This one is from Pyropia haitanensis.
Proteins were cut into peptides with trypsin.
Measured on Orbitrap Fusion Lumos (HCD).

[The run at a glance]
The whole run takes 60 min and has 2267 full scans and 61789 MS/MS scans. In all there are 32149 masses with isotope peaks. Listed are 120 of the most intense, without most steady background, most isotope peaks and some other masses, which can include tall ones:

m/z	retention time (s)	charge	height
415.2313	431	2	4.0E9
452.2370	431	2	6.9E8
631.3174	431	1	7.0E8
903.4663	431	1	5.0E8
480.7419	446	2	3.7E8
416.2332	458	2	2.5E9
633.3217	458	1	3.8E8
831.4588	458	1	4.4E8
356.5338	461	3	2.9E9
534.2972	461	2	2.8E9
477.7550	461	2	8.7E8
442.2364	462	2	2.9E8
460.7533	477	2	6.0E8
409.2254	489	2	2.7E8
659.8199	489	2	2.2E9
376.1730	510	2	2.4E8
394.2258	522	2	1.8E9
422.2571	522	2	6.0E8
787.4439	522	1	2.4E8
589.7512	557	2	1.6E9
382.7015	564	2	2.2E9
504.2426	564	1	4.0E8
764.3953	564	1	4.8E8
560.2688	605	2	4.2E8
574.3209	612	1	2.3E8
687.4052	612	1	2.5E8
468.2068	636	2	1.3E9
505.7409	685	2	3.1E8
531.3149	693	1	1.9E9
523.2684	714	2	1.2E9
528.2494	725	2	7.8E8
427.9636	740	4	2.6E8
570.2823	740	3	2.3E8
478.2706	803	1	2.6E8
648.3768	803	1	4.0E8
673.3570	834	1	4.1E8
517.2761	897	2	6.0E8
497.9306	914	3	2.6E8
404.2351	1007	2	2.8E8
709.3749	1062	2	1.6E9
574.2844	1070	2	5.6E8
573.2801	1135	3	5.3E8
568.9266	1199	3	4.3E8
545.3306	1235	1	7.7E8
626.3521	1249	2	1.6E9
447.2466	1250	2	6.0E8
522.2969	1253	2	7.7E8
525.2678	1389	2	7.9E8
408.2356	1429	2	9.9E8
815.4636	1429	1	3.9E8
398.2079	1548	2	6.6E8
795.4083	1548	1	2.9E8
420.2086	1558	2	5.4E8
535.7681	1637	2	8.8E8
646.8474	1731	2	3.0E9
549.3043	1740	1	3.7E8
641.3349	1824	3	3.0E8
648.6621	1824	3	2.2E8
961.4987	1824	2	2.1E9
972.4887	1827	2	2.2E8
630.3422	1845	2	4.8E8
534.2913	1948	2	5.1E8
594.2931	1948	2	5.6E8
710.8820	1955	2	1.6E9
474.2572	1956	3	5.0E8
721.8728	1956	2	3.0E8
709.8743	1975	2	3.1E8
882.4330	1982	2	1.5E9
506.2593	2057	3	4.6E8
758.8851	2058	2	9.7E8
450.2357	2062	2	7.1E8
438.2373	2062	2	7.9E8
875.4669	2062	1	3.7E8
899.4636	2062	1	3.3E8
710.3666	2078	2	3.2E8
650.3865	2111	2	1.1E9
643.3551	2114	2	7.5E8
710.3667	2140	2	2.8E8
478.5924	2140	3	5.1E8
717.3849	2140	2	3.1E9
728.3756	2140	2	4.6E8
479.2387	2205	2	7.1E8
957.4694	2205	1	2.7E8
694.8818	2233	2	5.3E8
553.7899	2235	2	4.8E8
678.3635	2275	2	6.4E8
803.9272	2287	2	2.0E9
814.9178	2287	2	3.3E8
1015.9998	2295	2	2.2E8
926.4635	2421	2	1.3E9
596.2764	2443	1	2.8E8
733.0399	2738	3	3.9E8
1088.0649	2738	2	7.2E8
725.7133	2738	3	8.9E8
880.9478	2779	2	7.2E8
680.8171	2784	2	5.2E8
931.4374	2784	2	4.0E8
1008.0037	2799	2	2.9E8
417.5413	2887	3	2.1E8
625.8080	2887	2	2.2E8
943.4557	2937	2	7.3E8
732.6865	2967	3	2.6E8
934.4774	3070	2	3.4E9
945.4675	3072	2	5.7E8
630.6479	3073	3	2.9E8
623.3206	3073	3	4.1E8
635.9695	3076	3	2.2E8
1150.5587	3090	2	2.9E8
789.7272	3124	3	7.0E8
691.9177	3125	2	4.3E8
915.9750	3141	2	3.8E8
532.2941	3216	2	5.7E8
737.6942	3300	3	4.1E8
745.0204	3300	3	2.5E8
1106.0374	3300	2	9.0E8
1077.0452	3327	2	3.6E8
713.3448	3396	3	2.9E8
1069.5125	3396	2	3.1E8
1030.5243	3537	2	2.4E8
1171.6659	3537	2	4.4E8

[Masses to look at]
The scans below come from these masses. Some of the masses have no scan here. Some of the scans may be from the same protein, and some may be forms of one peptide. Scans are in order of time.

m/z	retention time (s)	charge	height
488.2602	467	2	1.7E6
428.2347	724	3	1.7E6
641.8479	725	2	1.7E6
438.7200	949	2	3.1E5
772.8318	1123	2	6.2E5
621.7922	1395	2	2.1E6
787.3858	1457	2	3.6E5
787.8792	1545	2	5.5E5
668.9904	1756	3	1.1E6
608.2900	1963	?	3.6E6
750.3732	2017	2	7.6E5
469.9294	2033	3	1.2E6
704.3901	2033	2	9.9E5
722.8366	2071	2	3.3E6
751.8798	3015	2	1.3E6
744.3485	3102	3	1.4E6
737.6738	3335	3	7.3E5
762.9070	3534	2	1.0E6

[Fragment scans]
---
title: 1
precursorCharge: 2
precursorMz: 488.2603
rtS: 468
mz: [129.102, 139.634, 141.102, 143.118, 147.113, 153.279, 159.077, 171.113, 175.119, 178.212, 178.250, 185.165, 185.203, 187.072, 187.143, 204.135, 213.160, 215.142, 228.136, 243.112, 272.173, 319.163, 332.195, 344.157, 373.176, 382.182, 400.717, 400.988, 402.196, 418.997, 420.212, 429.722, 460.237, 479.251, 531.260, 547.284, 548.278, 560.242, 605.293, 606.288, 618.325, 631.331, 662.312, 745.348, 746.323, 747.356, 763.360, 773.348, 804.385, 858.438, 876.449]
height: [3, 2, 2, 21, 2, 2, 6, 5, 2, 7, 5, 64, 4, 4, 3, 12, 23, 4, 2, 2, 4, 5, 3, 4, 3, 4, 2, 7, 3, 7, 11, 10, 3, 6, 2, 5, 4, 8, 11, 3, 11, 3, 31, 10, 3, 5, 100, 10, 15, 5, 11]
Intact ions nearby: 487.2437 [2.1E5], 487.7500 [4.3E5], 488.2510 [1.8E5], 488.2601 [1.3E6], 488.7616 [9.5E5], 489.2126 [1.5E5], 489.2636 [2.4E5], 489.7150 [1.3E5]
Suggested sequence: unknown

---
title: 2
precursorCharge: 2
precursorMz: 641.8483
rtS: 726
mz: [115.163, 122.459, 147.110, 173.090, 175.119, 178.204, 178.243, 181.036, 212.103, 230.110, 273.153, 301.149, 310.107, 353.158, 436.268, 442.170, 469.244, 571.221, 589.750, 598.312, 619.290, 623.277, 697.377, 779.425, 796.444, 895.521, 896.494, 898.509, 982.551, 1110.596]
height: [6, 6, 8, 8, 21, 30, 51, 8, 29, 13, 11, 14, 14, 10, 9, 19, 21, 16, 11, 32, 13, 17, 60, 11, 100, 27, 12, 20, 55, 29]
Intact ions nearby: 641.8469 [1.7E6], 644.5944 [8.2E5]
Suggested sequence: ATGASVVVNATHR (prob. 99%)
Identified fragments: 173.09: b(2) | 175.12: y(1) | 212.10: b(3)-18 | 230.11: b(3) | 301.15: b(4) | 469.24: b(6)-18 | 598.31: y(5) | 697.38: y(6) | 779.43: y(7)-17 | 796.44: y(7) | 895.52: y(8) | 982.55: y(9) | 1110.60: y(11)

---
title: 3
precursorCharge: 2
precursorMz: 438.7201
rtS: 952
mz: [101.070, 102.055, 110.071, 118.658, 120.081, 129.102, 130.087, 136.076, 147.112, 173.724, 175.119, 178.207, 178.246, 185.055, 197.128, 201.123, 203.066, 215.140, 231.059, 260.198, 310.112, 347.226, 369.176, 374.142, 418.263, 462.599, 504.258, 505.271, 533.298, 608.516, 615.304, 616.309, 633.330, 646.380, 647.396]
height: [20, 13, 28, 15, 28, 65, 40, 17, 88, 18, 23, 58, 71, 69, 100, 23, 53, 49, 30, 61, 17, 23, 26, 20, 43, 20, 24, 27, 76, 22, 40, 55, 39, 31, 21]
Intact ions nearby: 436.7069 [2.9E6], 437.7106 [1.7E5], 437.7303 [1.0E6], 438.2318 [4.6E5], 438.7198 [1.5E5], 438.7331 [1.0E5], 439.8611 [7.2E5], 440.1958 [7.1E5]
Suggested sequence: DDLDASIK (prob. 95%)
Identified fragments: 129.10: y(1)-18 | 130.09: y(1)-17 | 147.11: y(1) | 201.12: y(4)-17^2 | 203.07: a(2) | 231.06: b(2) | 260.20: y(2) | 347.23: y(3) | 418.26: y(4) | 533.30: y(5) | 646.38: y(6)

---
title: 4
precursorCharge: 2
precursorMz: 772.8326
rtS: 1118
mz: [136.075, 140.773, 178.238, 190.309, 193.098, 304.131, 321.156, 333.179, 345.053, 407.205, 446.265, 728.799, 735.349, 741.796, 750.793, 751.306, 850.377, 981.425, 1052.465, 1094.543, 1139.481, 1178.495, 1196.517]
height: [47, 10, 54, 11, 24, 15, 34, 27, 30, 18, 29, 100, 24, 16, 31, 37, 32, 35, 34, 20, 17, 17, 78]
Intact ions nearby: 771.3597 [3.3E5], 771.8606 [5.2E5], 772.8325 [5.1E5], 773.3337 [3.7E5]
Suggested sequence: GAGYGSAMDSSDIGEK (prob. 99%)
Identified fragments: 136.08: imm Y | 333.18: y(3) | 446.27: y(4) | 735.35: y(7) | 850.38: y(8) | 981.43: y(9) | 1052.47: y(10) | 1139.48: y(11) | 1178.50: y(12)-18 | 1196.52: y(12)

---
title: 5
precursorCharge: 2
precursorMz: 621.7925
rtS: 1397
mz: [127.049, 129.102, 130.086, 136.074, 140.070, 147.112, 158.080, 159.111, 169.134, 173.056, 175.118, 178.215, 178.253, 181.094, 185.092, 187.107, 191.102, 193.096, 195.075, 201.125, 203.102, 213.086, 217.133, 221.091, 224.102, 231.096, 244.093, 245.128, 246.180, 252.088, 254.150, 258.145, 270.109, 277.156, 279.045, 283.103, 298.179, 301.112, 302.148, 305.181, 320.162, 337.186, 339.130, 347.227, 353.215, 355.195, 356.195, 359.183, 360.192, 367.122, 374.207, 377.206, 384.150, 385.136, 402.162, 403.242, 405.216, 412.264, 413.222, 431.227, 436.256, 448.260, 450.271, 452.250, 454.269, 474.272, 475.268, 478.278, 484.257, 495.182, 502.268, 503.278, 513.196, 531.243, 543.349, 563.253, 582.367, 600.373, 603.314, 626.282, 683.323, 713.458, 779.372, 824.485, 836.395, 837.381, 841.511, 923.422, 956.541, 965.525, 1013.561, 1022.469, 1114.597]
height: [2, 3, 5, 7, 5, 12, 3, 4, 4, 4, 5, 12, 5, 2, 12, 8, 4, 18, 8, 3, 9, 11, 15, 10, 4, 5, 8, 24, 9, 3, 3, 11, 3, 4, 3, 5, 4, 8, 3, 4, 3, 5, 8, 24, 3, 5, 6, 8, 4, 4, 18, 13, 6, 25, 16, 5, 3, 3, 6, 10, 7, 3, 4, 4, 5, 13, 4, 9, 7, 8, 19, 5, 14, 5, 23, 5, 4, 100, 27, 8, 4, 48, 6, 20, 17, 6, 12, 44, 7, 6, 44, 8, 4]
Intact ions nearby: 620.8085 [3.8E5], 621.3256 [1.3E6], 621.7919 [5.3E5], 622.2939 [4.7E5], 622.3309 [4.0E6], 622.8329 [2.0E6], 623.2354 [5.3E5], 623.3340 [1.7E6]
Suggested sequence: GYVSGGEDGFVR (prob. 80%)
Identified fragments: 136.07: imm Y | 175.12: y(1) | 193.10: a(2) | 221.09: b(2) | 302.15: b(3)-18 | 320.16: b(3) | 478.28: y(4) | 779.37: y(7) | 836.40: y(8) | 923.42: y(9)

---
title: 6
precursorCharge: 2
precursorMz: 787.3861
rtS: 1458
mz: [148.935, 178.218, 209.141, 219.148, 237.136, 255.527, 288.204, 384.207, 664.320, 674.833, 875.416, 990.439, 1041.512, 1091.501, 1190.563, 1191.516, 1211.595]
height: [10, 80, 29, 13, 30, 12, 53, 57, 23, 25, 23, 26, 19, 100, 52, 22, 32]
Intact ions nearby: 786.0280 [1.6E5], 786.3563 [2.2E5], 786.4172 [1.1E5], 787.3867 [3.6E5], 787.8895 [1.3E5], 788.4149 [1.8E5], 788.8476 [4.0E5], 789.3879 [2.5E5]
Suggested sequence: FVHVTDDSNGVDLR (prob. 90%)
Identified fragments: 209.14: internal VH-28 | 219.15: a(2) | 237.14: internal VH | 288.20: y(2) | 384.21: b(3) | 664.32: y(12)^2 | 875.42: y(8) | 990.44: y(9) | 1091.50: y(10) | 1190.56: y(11)

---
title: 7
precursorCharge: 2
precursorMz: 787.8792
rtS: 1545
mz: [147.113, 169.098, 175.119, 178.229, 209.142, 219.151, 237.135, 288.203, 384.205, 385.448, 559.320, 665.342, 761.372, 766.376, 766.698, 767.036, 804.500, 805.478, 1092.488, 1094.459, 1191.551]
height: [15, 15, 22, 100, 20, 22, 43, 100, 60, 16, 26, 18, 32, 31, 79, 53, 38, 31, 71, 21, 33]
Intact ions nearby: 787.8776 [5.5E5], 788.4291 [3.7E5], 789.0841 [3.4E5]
Relative to scan 6, this peptide measures about 0.99 Da heavier. Shared peaks include scan 6's b(3) and y(2). Shifted by that mass: scan 6's y(10) to 1092.49, y(11) to 1191.55.
Suggested sequence: FVHVTDDSN(deam)GVDLR (prob. 90%)
Identified fragments: 175.12: y(1) | 209.14: internal VH-28 | 219.15: a(2) | 237.14: internal VH | 288.20: y(2) | 384.21: b(3) | 559.32: y(5) | 761.37: y(7) | 1092.49: y(10) | 1191.55: y(11)

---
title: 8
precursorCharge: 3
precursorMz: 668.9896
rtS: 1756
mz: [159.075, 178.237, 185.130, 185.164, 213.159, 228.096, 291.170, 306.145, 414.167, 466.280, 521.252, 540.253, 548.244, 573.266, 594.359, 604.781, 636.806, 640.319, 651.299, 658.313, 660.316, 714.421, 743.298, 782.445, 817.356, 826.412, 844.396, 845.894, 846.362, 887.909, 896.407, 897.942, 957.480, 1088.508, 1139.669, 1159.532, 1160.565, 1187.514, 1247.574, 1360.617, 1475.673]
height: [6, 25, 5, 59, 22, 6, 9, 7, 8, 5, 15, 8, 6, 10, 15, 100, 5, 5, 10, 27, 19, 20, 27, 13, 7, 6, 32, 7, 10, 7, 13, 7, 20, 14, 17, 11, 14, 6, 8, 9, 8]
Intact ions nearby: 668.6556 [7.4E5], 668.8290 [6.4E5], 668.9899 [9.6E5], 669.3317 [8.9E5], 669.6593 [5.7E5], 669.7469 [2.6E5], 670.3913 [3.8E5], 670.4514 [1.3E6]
Suggested sequence: LVTGSADNSAMLWHTESGK as its M+1 isotope (prob. 99%)
Identified fragments: 159.08: internal TG | 185.16: a(2) | 213.16: b(2) | 291.17: y(3) | 521.25: y(5) | 658.31: y(6) | 817.36: y(15)^2 | 844.40: y(7) | 845.89: y(16)^2 | 896.41: y(17)^2 | 957.48: y(8) | 1088.51: y(9) | 1160.57: b(12) | 1360.62: y(12) | 1475.67: y(13)

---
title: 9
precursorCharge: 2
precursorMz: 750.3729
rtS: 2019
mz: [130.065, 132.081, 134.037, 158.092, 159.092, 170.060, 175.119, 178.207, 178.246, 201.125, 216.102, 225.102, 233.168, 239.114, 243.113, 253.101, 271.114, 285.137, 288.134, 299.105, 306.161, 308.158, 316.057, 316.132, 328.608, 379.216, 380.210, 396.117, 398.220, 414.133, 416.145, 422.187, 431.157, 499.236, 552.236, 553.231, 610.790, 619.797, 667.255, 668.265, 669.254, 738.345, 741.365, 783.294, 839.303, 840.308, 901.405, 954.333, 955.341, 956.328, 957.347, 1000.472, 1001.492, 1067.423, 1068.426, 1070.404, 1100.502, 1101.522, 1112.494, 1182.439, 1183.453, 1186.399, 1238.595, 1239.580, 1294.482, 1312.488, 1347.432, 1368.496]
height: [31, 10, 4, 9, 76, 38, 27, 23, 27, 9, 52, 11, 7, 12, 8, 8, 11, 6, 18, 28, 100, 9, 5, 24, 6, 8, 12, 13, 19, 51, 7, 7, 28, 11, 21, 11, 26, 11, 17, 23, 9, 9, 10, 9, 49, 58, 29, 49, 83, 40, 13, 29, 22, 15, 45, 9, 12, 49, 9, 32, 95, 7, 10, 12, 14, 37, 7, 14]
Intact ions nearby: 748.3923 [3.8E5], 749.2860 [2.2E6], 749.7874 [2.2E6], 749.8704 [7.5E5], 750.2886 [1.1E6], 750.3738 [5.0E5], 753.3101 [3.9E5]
Suggested sequence: LFHTVYETEFGR as its M+1 isotope (prob. 99%)
Identified fragments: 158.09: y(1)-17 | 175.12: y(1) | 233.17: a(2) | 379.22: y(3) | 380.21: b(3)-18 | 398.22: b(3) | 610.79: y(10)-18^2 | 619.80: y(10)^2 | 738.35: y(6) | 741.37: precursor-17^2 | 901.41: y(7) | 1000.47: y(8) | 1101.52: y(9) | 1238.60: y(10)

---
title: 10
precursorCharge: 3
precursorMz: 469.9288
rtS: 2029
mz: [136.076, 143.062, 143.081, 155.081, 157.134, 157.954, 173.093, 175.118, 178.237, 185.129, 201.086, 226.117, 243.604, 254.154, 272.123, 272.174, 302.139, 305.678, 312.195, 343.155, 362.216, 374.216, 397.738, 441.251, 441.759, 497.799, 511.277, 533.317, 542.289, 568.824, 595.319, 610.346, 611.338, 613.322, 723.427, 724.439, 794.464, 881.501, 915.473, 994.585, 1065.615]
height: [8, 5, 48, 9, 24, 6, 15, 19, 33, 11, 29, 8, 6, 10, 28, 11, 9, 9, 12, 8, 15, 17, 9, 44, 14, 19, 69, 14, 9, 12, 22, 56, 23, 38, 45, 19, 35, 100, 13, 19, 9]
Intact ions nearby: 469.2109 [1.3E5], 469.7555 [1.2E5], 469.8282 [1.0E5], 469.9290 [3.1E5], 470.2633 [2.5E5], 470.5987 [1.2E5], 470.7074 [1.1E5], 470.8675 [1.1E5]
Suggested sequence: AAEAALSALVHQAR (prob. 99%)
Identified fragments: 143.08: b(2) | 157.13: internal AL-28 | 173.09: internal AE-28 | 175.12: y(1) | 185.13: internal AL | 201.09: internal AE | 272.12: b(3) | 305.68: y(5)^2 | 343.16: b(4) | 362.22: y(6)^2 | 374.22: y(3) | 397.74: y(7)^2 | 441.25: y(8)^2 | 497.80: y(9)^2 | 511.28: y(4) | 533.32: y(10)^2 | 568.82: y(11)^2 | 610.35: y(5) | 723.43: y(6) | 794.46: y(7) | 881.50: y(8) | 994.59: y(9) | 1065.62: y(10)

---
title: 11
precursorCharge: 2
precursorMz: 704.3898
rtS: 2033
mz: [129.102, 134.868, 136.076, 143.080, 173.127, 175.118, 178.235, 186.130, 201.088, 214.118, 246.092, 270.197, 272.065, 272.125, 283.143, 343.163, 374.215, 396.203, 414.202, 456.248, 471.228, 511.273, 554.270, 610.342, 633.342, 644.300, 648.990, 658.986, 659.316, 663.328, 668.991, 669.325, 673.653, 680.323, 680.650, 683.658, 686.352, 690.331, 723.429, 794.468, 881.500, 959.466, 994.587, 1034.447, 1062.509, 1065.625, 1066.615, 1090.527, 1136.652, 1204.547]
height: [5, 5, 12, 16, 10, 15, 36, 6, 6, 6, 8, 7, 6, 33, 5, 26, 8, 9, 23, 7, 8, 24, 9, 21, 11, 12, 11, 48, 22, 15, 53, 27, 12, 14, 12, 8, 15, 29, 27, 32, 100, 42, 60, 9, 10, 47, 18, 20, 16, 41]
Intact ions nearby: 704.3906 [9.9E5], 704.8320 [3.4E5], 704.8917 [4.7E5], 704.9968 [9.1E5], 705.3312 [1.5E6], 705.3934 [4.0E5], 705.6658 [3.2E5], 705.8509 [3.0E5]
Same neutral mass as scan 10, at another charge and at about the same time. Recurring here: scan 10's y(3), y(4), y(5), y(6), y(7), y(8), y(9) and y(10).
Suggested sequence: AAEAALSALVHQAR (prob. 99%)
Identified fragments: 143.08: b(2) | 175.12: y(1) | 201.09: internal AE | 272.13: b(3) | 343.16: b(4) | 374.22: y(3) | 414.20: b(5) | 511.27: y(4) | 610.34: y(5) | 633.34: y(12)^2 | 723.43: y(6) | 794.47: y(7) | 881.50: y(8) | 994.59: y(9) | 1065.63: y(10) | 1136.65: y(11)

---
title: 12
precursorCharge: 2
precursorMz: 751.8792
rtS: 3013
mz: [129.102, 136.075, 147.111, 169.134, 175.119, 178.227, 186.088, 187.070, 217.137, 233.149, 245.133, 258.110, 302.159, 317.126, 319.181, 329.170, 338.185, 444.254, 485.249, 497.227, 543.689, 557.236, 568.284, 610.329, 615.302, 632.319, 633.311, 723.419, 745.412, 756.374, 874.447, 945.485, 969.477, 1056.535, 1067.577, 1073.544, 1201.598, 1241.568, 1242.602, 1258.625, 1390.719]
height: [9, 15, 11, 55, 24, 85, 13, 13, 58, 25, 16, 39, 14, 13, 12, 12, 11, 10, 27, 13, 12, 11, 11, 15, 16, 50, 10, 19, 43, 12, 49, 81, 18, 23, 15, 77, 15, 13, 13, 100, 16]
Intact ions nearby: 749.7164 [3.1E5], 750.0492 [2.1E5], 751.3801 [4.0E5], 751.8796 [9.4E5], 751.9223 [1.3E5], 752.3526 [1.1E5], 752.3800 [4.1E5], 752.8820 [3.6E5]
Suggested sequence: LMGQQAEIFFYR (prob. 99%)
Identified fragments: 136.08: imm Y | 175.12: y(1) | 186.09: internal GQ | 217.14: a(2) | 245.13: b(2) | 302.16: b(3) | 317.13: internal MGQ | 338.19: y(2) | 485.25: y(3) | 615.30: y(4)-17 | 632.32: y(4) | 745.41: y(5) | 874.45: y(6) | 945.49: y(7) | 1056.54: y(8)-17 | 1073.54: y(8) | 1201.60: y(9) | 1258.63: y(10)

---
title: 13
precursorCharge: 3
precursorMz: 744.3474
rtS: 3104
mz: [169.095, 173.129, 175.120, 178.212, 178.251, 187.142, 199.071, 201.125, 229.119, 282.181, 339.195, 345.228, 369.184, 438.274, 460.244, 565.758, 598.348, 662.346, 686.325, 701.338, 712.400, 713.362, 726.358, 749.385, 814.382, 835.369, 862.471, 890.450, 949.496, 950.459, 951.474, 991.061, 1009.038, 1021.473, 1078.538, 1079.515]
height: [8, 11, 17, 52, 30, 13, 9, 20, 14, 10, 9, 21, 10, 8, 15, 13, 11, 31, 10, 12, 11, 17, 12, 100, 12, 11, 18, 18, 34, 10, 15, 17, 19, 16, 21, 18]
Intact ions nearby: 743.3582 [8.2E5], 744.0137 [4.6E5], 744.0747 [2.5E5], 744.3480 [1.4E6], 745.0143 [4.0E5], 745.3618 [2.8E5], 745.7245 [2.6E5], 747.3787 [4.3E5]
Suggested sequence: VSLETSSMDAMESLSTTDIGR as its M+1 isotope (prob. 90%)
Identified fragments: 169.10: b(2)-18 | 173.13: internal SL-28 | 175.12: y(1) | 201.13: internal SL | 229.12: internal DI | 282.18: b(3)-18 | 345.23: y(3) | 460.24: y(4) | 662.35: y(6) | 686.33: b(7)-18 | 749.39: y(7) | 862.47: y(8) | 949.50: y(9) | 1078.54: y(10)

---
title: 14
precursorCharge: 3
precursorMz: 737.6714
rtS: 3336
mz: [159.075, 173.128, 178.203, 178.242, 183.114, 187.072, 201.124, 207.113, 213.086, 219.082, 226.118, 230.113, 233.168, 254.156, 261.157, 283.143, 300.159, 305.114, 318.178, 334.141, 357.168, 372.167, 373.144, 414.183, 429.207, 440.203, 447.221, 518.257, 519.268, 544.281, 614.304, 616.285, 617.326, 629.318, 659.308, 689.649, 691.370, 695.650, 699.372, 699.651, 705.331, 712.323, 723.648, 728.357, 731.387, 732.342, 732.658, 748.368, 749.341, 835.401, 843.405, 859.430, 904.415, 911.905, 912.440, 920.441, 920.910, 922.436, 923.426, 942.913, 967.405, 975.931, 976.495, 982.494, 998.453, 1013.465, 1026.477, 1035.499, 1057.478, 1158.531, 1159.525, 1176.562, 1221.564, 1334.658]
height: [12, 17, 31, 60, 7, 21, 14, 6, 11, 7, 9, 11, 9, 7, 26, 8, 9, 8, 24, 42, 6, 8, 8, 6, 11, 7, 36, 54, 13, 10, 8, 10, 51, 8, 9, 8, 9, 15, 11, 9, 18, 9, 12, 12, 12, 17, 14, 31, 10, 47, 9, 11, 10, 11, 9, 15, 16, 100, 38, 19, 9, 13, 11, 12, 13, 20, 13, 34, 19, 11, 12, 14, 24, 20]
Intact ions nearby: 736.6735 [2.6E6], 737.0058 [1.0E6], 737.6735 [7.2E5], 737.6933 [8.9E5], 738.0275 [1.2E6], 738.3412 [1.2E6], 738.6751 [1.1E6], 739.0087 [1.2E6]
Suggested sequence: unknown
Several fragments fit a peptide of similar m/z: GEFLSNTQLDALSSMVAEGNK (3+, m/z 737.69): 187.07: b(2) | 261.16: y(2) | 318.18: y(3) | 334.14: b(3) | 447.22: b(4) | 518.26: y(5) | 617.33: y(6) | 748.37: y(7) | 835.40: y(8) | 1334.66: y(13)

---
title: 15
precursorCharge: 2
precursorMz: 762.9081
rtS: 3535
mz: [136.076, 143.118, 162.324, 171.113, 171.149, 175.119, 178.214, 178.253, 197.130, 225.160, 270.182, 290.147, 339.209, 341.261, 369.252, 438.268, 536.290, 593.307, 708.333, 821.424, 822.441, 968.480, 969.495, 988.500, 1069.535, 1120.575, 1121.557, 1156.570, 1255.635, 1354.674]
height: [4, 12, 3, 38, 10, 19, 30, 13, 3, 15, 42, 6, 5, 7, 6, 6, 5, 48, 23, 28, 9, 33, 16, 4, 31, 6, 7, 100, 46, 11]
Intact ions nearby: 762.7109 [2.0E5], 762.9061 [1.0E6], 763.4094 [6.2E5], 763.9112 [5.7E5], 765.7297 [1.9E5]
Suggested sequence: VAVVSAFLDSFVDR (prob. 99%)
Identified fragments: 143.12: a(2) | 171.11: b(2) | 175.12: y(1) | 270.18: b(3) | 290.15: y(2) | 369.25: b(4) | 438.27: b(5)-18 | 536.29: y(4) | 1069.54: y(9) | 1156.57: y(10) | 1255.64: y(11)

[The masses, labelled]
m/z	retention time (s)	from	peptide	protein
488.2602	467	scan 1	unknown	-
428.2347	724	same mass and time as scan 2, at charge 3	ATGASVVVNATHR	Uncharacterized protein (A0ACC3BZ39)
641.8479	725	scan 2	ATGASVVVNATHR	Uncharacterized protein (A0ACC3BZ39)
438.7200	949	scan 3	DDLDASIK	Uncharacterized protein (A0ACC3BP07)
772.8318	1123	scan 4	GAGYGSAMDSSDIGEK	Uncharacterized protein (A0ACC3BZ39)
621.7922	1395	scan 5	GYVSGGEDGFVR (uncertain)	Uncharacterized protein (A0ACC3BQV4), if the peptide is right
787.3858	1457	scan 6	FVHVTDDSNGVDLR	Uncharacterized protein (A0ACC3BZ39)
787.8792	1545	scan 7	FVHVTDDSN(deam)GVDLR	Uncharacterized protein (A0ACC3BZ39)
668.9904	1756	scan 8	LVTGSADNSAMLWHTESGK as its M+1 isotope	Uncharacterized protein (A0ACC3BQV4)
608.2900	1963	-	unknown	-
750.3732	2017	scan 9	LFHTVYETEFGR as its M+1 isotope	Uncharacterized protein (A0ACC3BQV4)
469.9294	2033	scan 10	AAEAALSALVHQAR	Uncharacterized protein (A0ACC3BZ39)
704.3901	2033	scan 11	AAEAALSALVHQAR	Uncharacterized protein (A0ACC3BZ39)
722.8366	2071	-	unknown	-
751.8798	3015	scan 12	LMGQQAEIFFYR	Uncharacterized protein (A0ACC3BQV4)
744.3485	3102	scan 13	VSLETSSMDAMESLSTTDIGR as its M+1 isotope	Uncharacterized protein (A0ACC3BZ39)
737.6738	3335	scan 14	unknown	-
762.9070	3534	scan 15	VAVVSAFLDSFVDR	Uncharacterized protein (A0ACC3BMA6)

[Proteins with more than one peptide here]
- Scans 2, 4, 6, 7, 10, 11 and 13: 5 peptides of Uncharacterized protein (I4F81_005687, A0ACC3BZ39, Pyropia yezoensis). These scans cover residues 49-61, 162-175, 200-213, 508-523 and 550-570 of its 586 residues.
- Scans 8, 9 and 12: 3 peptides of Uncharacterized protein (I4F81_002370, A0ACC3BQV4, Pyropia yezoensis). These scans cover residues 45-63, 93-104 and 247-258 of its 302 residues. Scan 5 may belong here too.